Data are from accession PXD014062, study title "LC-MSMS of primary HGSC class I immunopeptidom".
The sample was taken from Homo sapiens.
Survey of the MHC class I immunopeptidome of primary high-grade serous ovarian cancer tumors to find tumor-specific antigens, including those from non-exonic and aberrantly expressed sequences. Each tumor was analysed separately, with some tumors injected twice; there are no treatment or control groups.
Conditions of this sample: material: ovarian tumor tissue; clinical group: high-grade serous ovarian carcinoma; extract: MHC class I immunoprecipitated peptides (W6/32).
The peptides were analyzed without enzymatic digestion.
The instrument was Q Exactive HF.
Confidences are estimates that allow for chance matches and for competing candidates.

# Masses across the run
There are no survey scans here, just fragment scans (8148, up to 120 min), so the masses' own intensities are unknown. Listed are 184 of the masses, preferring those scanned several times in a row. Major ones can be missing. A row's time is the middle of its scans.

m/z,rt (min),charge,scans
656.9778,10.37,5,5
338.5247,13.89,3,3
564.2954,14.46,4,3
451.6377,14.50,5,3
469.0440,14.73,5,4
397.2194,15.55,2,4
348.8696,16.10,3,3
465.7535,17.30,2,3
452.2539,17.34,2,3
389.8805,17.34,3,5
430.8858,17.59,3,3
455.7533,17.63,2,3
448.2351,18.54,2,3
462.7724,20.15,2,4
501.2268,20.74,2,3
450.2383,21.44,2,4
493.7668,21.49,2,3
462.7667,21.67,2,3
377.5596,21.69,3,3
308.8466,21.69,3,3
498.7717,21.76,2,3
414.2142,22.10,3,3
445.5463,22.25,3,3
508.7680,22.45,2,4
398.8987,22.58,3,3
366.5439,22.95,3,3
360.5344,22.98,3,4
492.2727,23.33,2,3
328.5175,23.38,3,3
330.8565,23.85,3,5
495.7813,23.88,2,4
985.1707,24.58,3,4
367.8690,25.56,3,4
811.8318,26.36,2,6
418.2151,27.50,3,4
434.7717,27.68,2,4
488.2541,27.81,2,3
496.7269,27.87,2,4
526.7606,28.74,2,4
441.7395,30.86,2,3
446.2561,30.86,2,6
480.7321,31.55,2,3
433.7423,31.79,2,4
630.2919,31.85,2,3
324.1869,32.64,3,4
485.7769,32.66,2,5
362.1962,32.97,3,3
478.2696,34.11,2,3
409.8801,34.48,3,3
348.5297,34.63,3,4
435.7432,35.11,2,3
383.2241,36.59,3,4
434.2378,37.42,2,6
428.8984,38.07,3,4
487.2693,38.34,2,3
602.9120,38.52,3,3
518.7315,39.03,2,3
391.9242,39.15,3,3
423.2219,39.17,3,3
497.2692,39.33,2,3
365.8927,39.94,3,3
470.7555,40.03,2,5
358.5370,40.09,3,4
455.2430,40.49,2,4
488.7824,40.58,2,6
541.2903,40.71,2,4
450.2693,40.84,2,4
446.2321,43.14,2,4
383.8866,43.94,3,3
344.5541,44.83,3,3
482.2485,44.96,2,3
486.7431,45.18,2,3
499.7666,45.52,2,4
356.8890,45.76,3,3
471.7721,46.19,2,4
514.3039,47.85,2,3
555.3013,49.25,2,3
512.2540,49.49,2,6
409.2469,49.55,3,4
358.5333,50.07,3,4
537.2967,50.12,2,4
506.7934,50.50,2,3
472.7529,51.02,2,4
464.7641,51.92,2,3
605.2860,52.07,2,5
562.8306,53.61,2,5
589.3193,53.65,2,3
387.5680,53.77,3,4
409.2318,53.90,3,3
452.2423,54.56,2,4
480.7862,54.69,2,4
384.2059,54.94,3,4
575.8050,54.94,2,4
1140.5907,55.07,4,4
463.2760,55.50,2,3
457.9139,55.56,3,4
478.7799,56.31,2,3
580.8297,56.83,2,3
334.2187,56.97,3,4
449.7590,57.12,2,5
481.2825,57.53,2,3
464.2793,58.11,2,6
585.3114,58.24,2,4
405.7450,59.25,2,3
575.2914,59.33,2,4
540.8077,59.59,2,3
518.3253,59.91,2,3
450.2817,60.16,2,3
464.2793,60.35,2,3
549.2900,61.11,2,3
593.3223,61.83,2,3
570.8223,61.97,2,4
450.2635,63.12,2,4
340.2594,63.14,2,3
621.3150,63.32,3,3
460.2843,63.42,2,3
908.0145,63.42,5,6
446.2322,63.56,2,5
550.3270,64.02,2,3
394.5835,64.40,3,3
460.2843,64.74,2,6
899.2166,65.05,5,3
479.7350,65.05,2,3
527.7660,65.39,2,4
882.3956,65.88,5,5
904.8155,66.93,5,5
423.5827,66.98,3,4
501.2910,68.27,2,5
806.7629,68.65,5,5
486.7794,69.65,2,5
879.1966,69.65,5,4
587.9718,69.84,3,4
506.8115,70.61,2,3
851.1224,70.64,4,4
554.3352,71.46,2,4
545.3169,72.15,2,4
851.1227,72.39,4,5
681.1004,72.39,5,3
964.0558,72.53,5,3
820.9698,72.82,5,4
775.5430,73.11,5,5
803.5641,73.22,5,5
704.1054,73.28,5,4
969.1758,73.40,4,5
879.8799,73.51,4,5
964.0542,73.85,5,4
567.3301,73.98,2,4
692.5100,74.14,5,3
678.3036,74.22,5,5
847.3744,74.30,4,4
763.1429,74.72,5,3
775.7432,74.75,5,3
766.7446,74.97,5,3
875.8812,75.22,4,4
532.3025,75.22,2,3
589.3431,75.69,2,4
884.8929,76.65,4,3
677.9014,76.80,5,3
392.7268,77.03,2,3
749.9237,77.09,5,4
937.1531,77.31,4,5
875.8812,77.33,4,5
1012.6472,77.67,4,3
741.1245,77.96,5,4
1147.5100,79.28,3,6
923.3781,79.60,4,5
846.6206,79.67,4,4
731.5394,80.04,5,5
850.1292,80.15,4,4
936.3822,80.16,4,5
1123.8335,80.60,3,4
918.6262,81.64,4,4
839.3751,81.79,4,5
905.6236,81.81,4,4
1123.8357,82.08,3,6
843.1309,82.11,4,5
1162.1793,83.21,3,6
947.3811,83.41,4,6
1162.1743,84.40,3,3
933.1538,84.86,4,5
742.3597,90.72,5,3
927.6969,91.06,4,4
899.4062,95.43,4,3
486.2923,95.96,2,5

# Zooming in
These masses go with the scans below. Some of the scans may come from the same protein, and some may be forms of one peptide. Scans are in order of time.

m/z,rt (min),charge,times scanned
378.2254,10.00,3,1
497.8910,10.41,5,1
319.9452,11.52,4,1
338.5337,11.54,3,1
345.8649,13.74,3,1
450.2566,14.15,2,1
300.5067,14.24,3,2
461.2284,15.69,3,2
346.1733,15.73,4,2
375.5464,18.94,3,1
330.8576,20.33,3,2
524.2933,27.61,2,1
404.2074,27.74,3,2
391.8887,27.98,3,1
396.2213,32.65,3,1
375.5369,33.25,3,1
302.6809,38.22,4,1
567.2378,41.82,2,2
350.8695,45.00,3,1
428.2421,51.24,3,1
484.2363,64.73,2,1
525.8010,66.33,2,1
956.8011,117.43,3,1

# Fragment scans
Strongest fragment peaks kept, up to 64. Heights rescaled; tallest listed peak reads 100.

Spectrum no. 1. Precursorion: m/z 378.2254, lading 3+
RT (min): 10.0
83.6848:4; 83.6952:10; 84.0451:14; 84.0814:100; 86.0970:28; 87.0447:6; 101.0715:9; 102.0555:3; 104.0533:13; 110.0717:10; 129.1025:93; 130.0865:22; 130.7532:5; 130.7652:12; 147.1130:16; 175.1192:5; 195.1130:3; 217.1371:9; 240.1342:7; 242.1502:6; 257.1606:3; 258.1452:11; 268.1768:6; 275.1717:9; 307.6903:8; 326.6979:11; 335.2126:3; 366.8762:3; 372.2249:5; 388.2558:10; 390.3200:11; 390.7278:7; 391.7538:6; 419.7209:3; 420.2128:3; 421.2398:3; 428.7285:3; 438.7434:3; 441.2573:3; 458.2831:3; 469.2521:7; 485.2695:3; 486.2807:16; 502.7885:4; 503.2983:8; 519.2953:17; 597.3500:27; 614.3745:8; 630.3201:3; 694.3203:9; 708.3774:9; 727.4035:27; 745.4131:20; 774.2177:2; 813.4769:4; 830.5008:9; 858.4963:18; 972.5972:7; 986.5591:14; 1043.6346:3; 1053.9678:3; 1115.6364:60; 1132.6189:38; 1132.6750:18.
Match: KRNSKMLQK, 0.99
Interpreted peaks: {"imm Q-NH3": 84.05, "imm K-NH3": 84.08, "imm L/I": 86.10, "imm Q": 101.07, "imm M": 104.05, "y1-H2O": 129.10, "y1-NH3": 130.09, "y1": 147.11, "y2-H2O": 257.16, "y2-NH3": 258.15, "b2-NH3": 268.18, "y2": 275.17, "b5++": 307.69, "p-H2O+++": 372.22, "y3": 388.26, "b7-NH3++": 421.24, "a4": 458.28, "b4-NH3": 469.25, "b8-NH3++": 485.27, "b4": 486.28, "y8++": 502.79, "y4": 519.30, "b5-NH3": 597.35, "b5": 614.37, "b6-H2O": 727.40, "b6": 745.41, "a7": 830.50, "b7": 858.50, "b8": 986.56}

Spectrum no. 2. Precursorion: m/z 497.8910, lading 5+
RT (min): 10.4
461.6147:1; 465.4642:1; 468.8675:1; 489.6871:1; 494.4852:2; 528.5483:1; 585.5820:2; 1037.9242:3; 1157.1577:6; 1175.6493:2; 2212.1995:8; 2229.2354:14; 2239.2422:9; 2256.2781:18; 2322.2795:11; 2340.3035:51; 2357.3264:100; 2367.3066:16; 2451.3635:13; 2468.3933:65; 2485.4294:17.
Match: unknown

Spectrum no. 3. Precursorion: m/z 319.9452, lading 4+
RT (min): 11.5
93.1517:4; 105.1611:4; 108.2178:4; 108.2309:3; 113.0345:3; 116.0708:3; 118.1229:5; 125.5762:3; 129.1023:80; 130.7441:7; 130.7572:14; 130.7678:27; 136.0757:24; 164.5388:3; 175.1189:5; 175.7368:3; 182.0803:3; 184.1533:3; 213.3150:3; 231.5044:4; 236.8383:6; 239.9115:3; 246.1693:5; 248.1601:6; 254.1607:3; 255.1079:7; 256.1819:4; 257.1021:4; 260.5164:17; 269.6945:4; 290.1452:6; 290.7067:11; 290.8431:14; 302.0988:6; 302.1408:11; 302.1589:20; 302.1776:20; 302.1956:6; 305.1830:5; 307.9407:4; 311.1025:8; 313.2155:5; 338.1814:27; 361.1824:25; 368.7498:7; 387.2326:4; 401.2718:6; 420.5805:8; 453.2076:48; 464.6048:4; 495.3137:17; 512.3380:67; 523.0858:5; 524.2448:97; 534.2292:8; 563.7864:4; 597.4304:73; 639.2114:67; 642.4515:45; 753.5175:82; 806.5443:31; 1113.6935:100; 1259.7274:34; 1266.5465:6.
Match: RRAKLKADRY, 0.99
Interpreted peaks: {"imm Y": 136.08, "y1": 182.08, "b4-NH3++": 248.16, "y2": 338.18, "b6-NH3++": 368.75, "y3": 453.21, "b4-NH3": 495.31, "b4": 512.34, "y4": 524.24, "b6": 753.52, "b7-H2O": 806.54}

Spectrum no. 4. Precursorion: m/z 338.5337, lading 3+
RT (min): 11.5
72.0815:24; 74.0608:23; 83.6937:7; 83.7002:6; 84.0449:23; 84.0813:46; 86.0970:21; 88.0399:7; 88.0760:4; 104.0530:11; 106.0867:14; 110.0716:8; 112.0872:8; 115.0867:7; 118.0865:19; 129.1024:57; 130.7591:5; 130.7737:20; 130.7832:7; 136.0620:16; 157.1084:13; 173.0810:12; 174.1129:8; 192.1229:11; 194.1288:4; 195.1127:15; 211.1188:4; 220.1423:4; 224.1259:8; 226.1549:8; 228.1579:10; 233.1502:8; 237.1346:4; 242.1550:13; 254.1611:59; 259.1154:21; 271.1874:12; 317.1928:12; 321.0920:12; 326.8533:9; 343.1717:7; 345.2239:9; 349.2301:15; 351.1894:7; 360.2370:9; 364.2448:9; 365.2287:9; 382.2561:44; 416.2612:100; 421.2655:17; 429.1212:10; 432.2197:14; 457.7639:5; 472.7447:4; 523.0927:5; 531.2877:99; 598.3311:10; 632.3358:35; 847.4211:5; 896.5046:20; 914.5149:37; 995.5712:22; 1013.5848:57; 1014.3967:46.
Match: RPKTDARAV, 0.99
Interpreted peaks: {"imm V": 72.08, "imm T": 74.06, "imm K-NH3": 84.08, "imm D": 88.04, "imm R-NH3": 112.09, "y1": 118.09, "b4-H2O++": 233.15, "b2-NH3": 237.13, "b4++": 242.16, "b2": 254.16, "internal DAR": 343.17, "y3": 345.22, "b3-H2O": 364.24, "b3-NH3": 365.23, "b3": 382.26, "y4": 416.26, "y5": 531.29, "b5": 598.33, "y6": 632.34, "b8": 896.50, "p": 1013.58}

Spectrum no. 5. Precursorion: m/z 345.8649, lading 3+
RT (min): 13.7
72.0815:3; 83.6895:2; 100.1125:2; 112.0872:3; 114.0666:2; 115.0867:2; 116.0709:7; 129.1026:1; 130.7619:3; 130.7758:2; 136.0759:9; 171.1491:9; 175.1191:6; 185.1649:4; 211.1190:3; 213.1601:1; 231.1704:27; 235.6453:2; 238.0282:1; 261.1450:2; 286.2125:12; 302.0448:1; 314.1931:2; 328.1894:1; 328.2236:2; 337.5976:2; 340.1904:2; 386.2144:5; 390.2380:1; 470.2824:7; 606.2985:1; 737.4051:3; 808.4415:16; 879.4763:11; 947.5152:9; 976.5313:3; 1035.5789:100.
Match: ARASYGVRR, 0.99
Interpreted peaks: {"imm V": 72.08, "imm R-NH3": 112.09, "imm Y": 136.08, "y1": 175.12, "b2-NH3": 211.12, "y4-NH3++": 235.65, "y2-NH3": 314.19, "p-NH3+++": 340.19, "b4": 386.21, "y4-NH3": 470.28, "b6": 606.30, "y6": 737.41, "y7": 808.44, "y8-NH3": 947.52, "p": 1035.58}

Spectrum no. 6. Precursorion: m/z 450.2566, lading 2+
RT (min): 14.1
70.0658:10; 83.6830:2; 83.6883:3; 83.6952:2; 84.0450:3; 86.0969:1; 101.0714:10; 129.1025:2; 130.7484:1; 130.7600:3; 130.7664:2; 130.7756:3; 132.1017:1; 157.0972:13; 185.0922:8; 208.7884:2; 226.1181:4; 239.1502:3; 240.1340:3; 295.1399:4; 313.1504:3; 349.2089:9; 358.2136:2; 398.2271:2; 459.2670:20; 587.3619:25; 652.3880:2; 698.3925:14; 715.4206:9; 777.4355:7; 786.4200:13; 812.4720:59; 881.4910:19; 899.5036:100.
Match: SPQKGRGGL, 0.99
Interpreted peaks: {"imm P": 70.07, "imm Q-NH3": 84.05, "imm L/I": 86.10, "imm Q": 101.07, "y1": 132.10, "a2": 157.10, "b2": 185.09, "internal PQ": 226.12, "b3-H2O": 295.14, "b3": 313.15, "y7++": 358.21, "y8-NH3++": 398.23, "y5": 459.27, "y6": 587.36, "y7-NH3": 698.39, "y7": 715.42, "y8": 812.47, "p": 899.50}

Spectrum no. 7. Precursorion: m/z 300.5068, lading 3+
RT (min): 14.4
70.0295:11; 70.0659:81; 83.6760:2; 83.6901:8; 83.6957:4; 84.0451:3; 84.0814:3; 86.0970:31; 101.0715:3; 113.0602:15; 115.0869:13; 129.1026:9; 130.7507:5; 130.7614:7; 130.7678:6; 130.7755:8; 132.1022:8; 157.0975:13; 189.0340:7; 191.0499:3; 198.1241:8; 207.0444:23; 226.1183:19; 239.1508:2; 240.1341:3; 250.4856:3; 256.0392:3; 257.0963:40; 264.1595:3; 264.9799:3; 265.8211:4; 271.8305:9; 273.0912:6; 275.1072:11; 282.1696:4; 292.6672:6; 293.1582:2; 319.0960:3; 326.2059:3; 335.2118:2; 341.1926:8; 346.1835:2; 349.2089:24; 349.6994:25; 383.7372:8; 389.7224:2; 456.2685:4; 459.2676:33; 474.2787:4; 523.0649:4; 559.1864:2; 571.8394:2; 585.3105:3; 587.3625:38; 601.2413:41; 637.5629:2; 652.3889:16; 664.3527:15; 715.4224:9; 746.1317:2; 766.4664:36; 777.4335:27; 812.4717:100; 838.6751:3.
Same neutral mass as scan 6, in a different charge state and at about the same time. The peaks in common include that scan's y1, y5, y6, y7 and y8.
Match: SPQKGRGGL, 0.98
Interpreted peaks: {"imm P": 70.07, "imm Q-NH3": 84.05, "imm K-NH3": 84.08, "imm L/I": 86.10, "imm Q": 101.07, "y1": 132.10, "a2": 157.10, "internal PQ-CO": 198.12, "internal PQ": 226.12, "y7-NH3++": 349.70, "y5": 459.27, "y6": 587.36, "y7": 715.42, "y8": 812.47}

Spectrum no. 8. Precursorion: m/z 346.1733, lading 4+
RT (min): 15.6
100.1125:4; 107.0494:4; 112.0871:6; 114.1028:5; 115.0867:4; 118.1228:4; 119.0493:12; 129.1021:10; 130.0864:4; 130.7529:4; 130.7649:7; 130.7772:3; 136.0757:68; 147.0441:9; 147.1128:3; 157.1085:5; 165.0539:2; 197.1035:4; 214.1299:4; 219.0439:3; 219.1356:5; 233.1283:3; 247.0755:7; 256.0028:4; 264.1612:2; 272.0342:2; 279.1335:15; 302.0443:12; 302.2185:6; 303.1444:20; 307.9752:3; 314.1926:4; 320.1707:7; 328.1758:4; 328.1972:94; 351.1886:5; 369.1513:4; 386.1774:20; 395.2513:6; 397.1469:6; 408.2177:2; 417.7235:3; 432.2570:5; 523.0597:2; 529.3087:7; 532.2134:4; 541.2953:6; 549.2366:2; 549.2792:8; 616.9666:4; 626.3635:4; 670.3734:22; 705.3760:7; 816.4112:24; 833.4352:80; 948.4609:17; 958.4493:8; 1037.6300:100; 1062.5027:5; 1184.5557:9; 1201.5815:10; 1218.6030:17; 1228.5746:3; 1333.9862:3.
Match: YRNDQRNRPY, 0.99
Interpreted peaks: {"imm R-NH3": 112.09, "imm Y": 136.08, "y2": 279.13, "b2-NH3": 303.14, "b2": 320.17, "internal RND": 386.18, "b4-NH3": 532.21, "b4": 549.24, "y4": 549.28, "y5": 705.38, "y6-NH3": 816.41, "y6": 833.44, "y7": 948.46, "y8": 1062.50, "y9-NH3": 1201.58, "y9": 1218.60}

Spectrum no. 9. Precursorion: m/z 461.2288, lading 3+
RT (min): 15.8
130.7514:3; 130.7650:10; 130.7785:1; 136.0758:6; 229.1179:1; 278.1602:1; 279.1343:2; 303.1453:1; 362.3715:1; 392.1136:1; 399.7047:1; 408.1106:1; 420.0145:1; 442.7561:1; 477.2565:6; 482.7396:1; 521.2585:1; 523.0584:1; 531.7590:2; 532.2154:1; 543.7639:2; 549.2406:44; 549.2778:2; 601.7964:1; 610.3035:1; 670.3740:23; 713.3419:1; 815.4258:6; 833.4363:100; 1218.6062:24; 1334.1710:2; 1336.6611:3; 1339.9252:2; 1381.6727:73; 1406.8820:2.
The same neutral mass as scan 8, at another charge and at about the same time. Shared peaks include that scan's b4, y2, y4, y6 and y9.
Match: YRNDQRNRPY, 0.99
Interpreted peaks: {"imm Y": 136.08, "y2": 279.13, "b2-NH3": 303.15, "y8++": 531.76, "b4-NH3": 532.22, "b8-NH3++": 543.76, "b4": 549.24, "y4": 549.28, "y6": 833.44, "y9": 1218.61, "p": 1381.67}

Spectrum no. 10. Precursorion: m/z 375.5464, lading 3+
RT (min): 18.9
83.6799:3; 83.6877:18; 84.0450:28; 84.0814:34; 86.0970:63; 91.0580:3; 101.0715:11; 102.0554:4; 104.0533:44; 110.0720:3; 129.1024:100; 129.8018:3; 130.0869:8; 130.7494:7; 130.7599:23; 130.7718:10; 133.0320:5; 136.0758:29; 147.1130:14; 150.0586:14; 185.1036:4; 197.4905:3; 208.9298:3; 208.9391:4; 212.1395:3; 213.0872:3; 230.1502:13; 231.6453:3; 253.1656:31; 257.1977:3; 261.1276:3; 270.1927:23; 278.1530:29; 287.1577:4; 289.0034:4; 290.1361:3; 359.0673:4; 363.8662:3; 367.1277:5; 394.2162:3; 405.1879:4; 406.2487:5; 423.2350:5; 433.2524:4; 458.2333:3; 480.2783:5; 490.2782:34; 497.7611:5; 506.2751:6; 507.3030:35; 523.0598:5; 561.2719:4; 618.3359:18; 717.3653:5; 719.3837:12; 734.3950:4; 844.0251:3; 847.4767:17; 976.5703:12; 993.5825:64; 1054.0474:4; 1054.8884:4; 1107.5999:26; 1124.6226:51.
Match: IRYGQTKKM, 0.99
Interpreted peaks: {"imm Q-NH3": 84.05, "imm K-NH3": 84.08, "imm L/I": 86.10, "imm Q": 101.07, "imm M": 104.05, "imm Y": 136.08, "y1": 150.06, "internal TK-H2O": 212.14, "internal TK": 230.15, "b2-NH3": 253.17, "internal KK": 257.20, "y2-NH3": 261.13, "b2": 270.19, "y2": 278.15, "y3": 406.25, "b3": 433.25, "b4": 490.28, "y8-NH3++": 497.76, "y8++": 506.28, "b5": 618.34, "b6": 719.38, "b7": 847.48, "p": 1124.62}

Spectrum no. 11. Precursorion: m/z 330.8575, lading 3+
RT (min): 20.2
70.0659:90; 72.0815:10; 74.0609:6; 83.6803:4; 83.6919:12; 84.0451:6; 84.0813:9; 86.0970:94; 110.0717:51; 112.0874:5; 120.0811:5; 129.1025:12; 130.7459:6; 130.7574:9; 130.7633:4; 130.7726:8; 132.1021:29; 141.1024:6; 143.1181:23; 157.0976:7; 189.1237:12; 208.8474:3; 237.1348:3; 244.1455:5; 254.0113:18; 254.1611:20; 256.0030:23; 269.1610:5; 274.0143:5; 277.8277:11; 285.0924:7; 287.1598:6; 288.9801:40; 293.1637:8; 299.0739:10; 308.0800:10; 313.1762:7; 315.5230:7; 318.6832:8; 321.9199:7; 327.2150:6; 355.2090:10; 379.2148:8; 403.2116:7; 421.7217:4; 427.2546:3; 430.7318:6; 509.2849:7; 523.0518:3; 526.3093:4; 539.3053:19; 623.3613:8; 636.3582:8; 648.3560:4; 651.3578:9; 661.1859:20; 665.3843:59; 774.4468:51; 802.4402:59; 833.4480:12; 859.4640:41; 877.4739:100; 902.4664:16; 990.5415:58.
Match: PRTPGRHGL, 0.99
Interpreted peaks: {"imm P": 70.07, "imm T": 74.06, "imm L/I": 86.10, "imm H": 110.07, "imm R-NH3": 112.09, "y1": 132.10, "y2": 189.12, "b2-NH3": 237.13, "b2": 254.16, "y6++": 318.68, "a3": 327.22, "b3": 355.21, "b8-NH3++": 421.72, "b5": 509.28, "y5": 539.31, "y6": 636.36, "b6-NH3": 648.36, "b6": 665.38, "a7": 774.45, "b7": 802.44, "b8": 859.46}

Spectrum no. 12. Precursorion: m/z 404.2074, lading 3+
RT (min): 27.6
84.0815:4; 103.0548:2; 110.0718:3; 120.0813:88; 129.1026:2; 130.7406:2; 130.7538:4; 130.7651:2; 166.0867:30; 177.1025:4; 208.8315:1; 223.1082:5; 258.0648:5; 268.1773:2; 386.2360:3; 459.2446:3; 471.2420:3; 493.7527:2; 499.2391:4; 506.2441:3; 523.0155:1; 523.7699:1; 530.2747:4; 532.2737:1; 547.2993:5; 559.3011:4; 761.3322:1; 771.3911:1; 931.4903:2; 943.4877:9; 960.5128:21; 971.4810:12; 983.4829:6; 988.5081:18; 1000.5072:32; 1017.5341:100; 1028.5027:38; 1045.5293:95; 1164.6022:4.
Match: KRFDNRGGGGF, 0.90
Interpreted peaks: {"imm K-NH3": 84.08, "imm F": 120.08, "y1": 166.09, "y2": 223.11, "b2-NH3": 268.18, "b4-NH3": 530.27, "b4": 547.30, "y8-H2O": 761.33, "b8": 931.49, "a9": 960.51, "b9-NH3": 971.48, "b9": 988.51, "a10": 1017.53, "b10-NH3": 1028.50, "b10": 1045.53}

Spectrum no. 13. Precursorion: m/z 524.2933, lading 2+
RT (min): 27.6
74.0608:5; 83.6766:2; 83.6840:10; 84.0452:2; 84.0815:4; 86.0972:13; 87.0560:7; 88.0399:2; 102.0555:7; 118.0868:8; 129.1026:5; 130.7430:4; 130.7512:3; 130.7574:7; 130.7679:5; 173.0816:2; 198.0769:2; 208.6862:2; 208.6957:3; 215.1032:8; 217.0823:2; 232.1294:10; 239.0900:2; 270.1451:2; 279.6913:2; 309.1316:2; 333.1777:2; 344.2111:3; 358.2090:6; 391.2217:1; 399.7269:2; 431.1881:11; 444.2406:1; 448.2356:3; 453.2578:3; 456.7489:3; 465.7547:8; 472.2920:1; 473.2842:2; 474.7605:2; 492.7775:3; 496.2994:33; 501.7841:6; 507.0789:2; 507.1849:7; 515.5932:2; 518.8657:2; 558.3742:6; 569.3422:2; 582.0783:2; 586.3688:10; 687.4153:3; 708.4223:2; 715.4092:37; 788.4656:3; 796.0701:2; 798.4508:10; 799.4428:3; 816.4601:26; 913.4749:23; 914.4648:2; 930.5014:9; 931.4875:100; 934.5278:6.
Match: KRTSIETNV, 0.99
Interpreted peaks: {"imm T": 74.06, "imm E-H2O": 84.05, "imm K-NH3": 84.08, "imm L/I": 86.10, "imm N": 87.06, "imm E": 102.06, "y1": 118.09, "y2-NH3": 215.10, "y2": 232.13, "y3": 333.18, "b6++": 358.21, "b7-H2O++": 399.73, "b8-H2O++": 456.75, "b8++": 465.75, "b4": 473.28, "a5": 558.37, "b5-NH3": 569.34, "b5": 586.37, "a6": 687.42, "b6": 715.41, "a7": 788.47, "b7-H2O": 798.45, "b7": 816.46, "b8-NH3": 913.47, "b8": 930.50}

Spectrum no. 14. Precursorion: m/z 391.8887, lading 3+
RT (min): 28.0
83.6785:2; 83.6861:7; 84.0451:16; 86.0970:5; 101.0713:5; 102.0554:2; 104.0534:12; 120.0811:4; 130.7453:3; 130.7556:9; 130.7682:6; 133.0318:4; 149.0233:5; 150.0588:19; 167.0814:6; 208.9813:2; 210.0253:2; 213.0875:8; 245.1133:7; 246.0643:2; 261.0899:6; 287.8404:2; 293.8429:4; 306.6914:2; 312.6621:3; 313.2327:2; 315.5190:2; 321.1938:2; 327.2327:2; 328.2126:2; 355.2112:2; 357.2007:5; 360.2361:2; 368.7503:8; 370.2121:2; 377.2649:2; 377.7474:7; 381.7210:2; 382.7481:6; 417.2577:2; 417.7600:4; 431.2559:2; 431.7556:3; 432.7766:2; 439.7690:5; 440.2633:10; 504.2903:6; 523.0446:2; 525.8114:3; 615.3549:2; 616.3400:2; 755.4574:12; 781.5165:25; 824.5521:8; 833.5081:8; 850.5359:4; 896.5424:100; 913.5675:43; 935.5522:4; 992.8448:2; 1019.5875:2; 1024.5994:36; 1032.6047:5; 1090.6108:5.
Match: RRLKVQDQM, 0.98
Interpreted peaks: {"imm Q-NH3": 84.05, "imm L/I": 86.10, "imm Q": 101.07, "imm M": 104.05, "y1": 150.06, "y2-NH3": 261.09, "b5++": 327.23, "b6-NH3++": 382.75, "b7-H2O++": 439.77, "b7-NH3++": 440.26, "b8-NH3++": 504.29, "b6": 781.52, "b7": 896.54, "b8": 1024.60}

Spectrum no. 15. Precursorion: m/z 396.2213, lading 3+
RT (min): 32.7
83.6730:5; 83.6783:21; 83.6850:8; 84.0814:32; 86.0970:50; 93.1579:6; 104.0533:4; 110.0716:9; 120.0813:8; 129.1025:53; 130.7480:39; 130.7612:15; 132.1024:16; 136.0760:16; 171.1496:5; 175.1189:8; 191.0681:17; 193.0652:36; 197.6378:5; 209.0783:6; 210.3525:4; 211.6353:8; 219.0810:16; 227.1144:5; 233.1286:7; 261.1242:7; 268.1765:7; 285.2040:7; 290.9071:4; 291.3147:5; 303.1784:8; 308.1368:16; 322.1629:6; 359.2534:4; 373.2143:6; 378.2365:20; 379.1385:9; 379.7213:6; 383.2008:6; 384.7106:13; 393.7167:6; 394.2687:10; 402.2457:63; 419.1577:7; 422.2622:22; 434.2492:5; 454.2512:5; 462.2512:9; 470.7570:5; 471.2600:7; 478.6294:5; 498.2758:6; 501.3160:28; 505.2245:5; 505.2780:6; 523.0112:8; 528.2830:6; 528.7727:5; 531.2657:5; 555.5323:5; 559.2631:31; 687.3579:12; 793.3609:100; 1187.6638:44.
Match: KRHPYKMNL, 0.99
Interpreted peaks: {"imm K-NH3": 84.08, "imm L/I": 86.10, "imm M": 104.05, "imm H": 110.07, "y1": 132.10, "imm Y": 136.08, "b3++": 211.64, "b2-NH3": 268.18, "b2": 285.20, "y6++": 383.20, "a3": 394.27, "b3": 422.26, "b7-H2O++": 462.25, "b7++": 471.26, "y4": 505.28, "b8++": 528.28}
Probable co-eluting peptide: SRWEKVVQR, charge 3, m/z 396.56; its peaks: y1 175.12, y2 303.18, y3 402.25, y4 501.32, b4 559.26, b5 687.36

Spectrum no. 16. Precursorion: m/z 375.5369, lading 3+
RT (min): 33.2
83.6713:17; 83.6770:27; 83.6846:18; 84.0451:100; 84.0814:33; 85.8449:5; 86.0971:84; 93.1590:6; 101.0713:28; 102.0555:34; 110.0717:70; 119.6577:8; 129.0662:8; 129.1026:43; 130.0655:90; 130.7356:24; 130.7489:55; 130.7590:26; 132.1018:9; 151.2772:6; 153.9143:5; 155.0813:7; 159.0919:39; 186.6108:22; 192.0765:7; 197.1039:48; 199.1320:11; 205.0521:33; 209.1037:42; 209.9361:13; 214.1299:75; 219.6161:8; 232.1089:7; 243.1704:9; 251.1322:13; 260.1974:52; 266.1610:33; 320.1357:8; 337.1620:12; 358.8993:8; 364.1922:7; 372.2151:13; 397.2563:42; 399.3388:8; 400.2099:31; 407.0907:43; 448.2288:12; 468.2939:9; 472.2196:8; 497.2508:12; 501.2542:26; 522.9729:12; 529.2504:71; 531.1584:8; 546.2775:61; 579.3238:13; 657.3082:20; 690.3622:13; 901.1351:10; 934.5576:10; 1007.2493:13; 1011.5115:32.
Match: GRWEQAHKL, 0.99
Interpreted peaks: {"imm E-H2O": 84.05, "imm K-NH3": 84.08, "imm L/I": 86.10, "imm Q": 101.07, "imm E": 102.06, "imm H": 110.07, "y1": 132.10, "imm W": 159.09, "b2-NH3": 197.10, "y3++": 199.13, "b2": 214.13, "y2-NH3": 243.17, "y2": 260.20, "internal QAH": 337.16, "a3": 372.22, "y3": 397.26, "b3": 400.21, "y4": 468.29, "b8++": 497.25, "a4": 501.25, "b4": 529.25, "y5-NH3": 579.32, "b5": 657.31}

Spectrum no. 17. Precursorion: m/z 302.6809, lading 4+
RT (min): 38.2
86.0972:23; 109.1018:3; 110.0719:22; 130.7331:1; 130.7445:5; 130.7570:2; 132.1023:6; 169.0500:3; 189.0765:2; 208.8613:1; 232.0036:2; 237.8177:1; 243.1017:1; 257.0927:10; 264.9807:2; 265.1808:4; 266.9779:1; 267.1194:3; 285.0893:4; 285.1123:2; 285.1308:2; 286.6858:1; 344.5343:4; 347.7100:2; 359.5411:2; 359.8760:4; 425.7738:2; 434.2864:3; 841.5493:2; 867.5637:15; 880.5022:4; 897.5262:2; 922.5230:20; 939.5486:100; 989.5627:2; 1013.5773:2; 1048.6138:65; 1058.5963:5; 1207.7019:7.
Match: RRLERLDHL, 0.85
Interpreted peaks: {"imm L/I": 86.10, "imm H": 110.07, "y1": 132.10, "b5+++": 237.82, "b5-NH3++": 347.71, "b8+++": 359.54, "b7-NH3": 922.52, "b7": 939.55, "b8-H2O": 1058.60, "p": 1207.70}

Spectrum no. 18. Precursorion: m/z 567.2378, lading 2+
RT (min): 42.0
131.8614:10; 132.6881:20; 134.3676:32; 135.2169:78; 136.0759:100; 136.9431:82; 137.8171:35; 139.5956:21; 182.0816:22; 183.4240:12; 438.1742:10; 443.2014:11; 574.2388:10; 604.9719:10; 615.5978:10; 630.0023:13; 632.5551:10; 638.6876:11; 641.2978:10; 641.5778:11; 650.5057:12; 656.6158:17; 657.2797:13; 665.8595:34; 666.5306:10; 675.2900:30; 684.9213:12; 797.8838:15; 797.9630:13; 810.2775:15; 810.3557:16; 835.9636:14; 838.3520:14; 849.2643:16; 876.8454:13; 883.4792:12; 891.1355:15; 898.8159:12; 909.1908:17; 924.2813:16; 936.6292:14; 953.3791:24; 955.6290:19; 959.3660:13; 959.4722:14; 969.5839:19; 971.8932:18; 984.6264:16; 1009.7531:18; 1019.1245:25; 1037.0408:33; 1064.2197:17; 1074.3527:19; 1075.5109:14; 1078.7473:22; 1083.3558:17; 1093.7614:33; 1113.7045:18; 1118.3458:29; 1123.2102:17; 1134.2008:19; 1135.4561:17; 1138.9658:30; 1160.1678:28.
Match: GRNDMTYNY, 0.99
Interpreted peaks: {"imm Y": 136.08, "y1": 182.08, "b4": 443.20, "b5": 574.24, "b6-H2O": 657.28, "b6": 675.29, "a7": 810.36, "b7": 838.35}

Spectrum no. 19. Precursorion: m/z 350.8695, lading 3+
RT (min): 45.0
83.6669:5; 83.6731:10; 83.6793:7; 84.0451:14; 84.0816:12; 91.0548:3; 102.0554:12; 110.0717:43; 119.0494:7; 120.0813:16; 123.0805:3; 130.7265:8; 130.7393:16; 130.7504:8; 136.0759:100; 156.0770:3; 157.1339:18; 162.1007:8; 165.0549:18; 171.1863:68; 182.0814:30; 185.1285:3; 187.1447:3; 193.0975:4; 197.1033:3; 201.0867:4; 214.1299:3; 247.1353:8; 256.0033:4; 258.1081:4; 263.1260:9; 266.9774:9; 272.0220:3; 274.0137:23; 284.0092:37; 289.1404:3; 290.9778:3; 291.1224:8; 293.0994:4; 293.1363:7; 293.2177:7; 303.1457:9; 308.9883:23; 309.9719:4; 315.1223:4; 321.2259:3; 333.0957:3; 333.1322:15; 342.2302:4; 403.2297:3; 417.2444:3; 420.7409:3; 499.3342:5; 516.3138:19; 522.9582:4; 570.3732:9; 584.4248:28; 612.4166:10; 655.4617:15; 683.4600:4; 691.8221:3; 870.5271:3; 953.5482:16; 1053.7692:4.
Match: KRTLIAEGY, 0.95
Interpreted peaks: {"imm E-H2O": 84.05, "imm K-NH3": 84.08, "imm E": 102.06, "imm Y": 136.08, "y1": 182.08, "internal AEG": 258.11, "b6++": 342.23, "b4": 499.33, "a5": 584.42, "b5": 612.42, "a6": 655.46, "b6": 683.46}

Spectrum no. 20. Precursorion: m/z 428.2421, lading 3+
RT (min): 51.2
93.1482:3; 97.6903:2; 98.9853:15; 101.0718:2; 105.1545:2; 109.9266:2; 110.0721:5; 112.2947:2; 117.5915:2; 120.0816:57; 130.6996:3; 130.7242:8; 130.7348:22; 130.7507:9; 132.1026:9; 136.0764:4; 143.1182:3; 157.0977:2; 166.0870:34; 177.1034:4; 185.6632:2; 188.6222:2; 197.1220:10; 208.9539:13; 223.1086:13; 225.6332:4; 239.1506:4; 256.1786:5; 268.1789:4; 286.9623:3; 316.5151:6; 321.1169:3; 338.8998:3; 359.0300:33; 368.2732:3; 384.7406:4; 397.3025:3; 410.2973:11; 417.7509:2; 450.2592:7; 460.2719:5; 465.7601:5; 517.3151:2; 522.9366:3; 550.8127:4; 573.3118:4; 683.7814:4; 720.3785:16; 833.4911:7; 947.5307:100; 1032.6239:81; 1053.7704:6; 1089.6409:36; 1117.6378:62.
Match: VRHGLNRNLGF, 0.99
Interpreted peaks: {"imm H": 110.07, "imm F": 120.08, "y1": 166.09, "b3++": 197.12, "y2": 223.11, "b4++": 225.63, "b2-NH3": 239.15, "b2": 256.18, "b4": 450.26, "b8-NH3++": 465.76, "b10-NH3++": 550.81, "y6": 720.38, "b7": 833.49, "b8": 947.53, "a10": 1089.64, "b10": 1117.64}

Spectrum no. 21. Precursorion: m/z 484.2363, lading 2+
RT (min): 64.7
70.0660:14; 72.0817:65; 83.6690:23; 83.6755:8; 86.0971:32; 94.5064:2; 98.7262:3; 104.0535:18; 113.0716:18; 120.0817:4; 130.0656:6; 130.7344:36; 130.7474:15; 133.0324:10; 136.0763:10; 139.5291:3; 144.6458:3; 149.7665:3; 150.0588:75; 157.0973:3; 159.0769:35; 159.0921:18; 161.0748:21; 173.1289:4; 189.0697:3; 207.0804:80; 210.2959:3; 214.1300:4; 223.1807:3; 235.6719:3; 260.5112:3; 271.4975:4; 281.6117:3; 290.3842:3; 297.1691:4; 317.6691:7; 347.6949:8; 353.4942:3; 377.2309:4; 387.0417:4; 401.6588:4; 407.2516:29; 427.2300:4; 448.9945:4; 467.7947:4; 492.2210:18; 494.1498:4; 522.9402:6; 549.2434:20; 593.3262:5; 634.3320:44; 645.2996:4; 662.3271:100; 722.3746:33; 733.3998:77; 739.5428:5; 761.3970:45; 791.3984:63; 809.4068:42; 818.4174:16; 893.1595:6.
Match: GRYDGLVGM, 0.99
Interpreted peaks: {"imm V": 72.08, "imm L/I": 86.10, "imm M": 104.05, "imm Y": 136.08, "y1": 150.06, "internal VG": 157.10, "y2-H2O": 189.07, "y2": 207.08, "b2": 214.13, "b4": 492.22, "b5": 549.24, "a6": 634.33, "b6-NH3": 645.30, "b6": 662.33, "a7": 733.40, "b7": 761.40, "b8": 818.42}

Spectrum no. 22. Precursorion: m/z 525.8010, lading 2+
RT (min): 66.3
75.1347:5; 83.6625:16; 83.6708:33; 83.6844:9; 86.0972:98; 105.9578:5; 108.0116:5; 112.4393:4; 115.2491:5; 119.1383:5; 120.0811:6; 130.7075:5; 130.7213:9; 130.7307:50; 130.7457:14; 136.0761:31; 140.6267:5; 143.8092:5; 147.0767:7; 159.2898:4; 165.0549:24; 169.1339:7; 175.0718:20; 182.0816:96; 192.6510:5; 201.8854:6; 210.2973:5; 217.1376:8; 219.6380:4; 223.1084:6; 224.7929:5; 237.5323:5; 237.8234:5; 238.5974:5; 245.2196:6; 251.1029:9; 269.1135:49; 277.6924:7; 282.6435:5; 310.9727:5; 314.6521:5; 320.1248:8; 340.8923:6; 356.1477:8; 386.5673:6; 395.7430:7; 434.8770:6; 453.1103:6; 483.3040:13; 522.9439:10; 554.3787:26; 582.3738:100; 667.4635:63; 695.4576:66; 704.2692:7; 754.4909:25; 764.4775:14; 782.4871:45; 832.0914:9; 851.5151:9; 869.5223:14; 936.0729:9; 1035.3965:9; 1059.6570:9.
Match: GRIGVVISSY, 0.99
Interpreted peaks: {"imm L/I": 86.10, "imm Y": 136.08, "internal SS-CO": 147.08, "internal SS": 175.07, "y1": 182.08, "y2-H2O": 251.10, "y2": 269.11, "y3": 356.15, "b5": 483.30, "a6": 554.38, "b6": 582.37, "a7": 667.46, "b7": 695.46, "a8": 754.49, "b8-H2O": 764.48, "b8": 782.49, "b9-H2O": 851.52, "b9": 869.52}

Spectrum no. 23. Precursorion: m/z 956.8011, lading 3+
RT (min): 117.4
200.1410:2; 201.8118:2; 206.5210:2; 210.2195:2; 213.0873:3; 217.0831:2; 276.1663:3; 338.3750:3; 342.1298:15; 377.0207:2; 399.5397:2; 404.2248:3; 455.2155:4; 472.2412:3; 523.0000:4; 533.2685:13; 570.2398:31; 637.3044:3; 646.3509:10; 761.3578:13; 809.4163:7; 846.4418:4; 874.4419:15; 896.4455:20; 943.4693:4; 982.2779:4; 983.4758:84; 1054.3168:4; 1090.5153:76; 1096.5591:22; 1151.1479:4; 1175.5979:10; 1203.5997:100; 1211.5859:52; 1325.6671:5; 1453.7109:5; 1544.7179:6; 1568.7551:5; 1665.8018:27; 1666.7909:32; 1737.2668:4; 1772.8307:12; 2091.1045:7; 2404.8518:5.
Match: DRFEVNISELPDEIDISSYIEQTR, 0.99
Interpreted peaks: {"internal PD": 213.09, "internal SE": 217.08, "y2": 276.17, "internal PDE": 342.13, "y3": 404.22, "internal ELPD": 455.22, "b8-H2O++": 472.24, "y4": 533.27, "internal PDEID": 570.24, "y5": 646.35, "b6": 761.36, "y6": 809.42, "a7": 846.44, "b7": 874.44, "y7": 896.45, "b16++": 943.47, "y8": 983.48, "b9": 1090.52, "y9": 1096.56, "a10": 1175.60, "b10": 1203.60, "y10": 1211.59, "y12": 1453.71, "b13": 1544.72, "y13": 1568.76, "y14": 1665.80, "y14 M+1": 1666.79, "b15": 1772.83}

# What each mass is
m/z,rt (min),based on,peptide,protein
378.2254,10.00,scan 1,KRNSKMLQK,LAPTM5
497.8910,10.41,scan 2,unknown,-
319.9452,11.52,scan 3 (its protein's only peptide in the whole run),RRAKLKADRY,FRG1 (rests on one peptide)
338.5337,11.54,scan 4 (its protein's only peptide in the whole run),RPKTDARAV,GPRASP2 (rests on one peptide)
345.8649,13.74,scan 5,ARASYGVRR,HNRNPUL1
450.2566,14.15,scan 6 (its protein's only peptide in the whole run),SPQKGRGGL,TCF21 (rests on one peptide)
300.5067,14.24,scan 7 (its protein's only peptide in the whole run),SPQKGRGGL,TCF21 (rests on one peptide)
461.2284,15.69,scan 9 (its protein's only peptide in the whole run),YRNDQRNRPY,TAF15 (rests on one peptide)
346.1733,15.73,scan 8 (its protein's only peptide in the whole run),YRNDQRNRPY,TAF15 (rests on one peptide)
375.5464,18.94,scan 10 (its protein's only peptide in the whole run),IRYGQTKKM,SARS1 (rests on one peptide)
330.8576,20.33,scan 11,PRTPGRHGL,FGD4
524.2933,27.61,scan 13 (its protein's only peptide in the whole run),KRTSIETNV,POU2F2 (rests on one peptide)
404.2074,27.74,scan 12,KRFDNRGGGGF,HNRNPUL1
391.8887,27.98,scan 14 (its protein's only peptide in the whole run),RRLKVQDQM,NUP54 (rests on one peptide)
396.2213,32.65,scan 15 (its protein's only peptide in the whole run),KRHPYKMNL,PDLIM1 (rests on one peptide)
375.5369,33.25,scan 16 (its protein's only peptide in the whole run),GRWEQAHKL,IFT172 (rests on one peptide)
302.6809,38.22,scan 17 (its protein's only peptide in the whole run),RRLERLDHL,ACTN1 (or a close relative) (rests on one peptide)
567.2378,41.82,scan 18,GRNDMTYNY,ARID1A
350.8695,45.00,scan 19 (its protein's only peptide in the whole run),KRTLIAEGY,CREB3L1 (or a close relative) (rests on one peptide)
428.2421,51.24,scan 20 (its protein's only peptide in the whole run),VRHGLNRNLGF,PAPSS2 (rests on one peptide)
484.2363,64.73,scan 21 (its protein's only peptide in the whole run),GRYDGLVGM,HARS1 (or a close relative) (rests on one peptide)
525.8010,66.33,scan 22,GRIGVVISSY,TNS3
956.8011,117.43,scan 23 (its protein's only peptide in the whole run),DRFEVNISELPDEIDISSYIEQTR,DDX39B (rests on one peptide)

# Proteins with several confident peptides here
- Scans 5 and 12: 2 peptides of Heterogeneous nuclear ribonucleoprotein U-like protein 1 (HNRNPUL1, Q9BUJ2). These scans cover residues 246-254 and 607-617 of its 856 residues.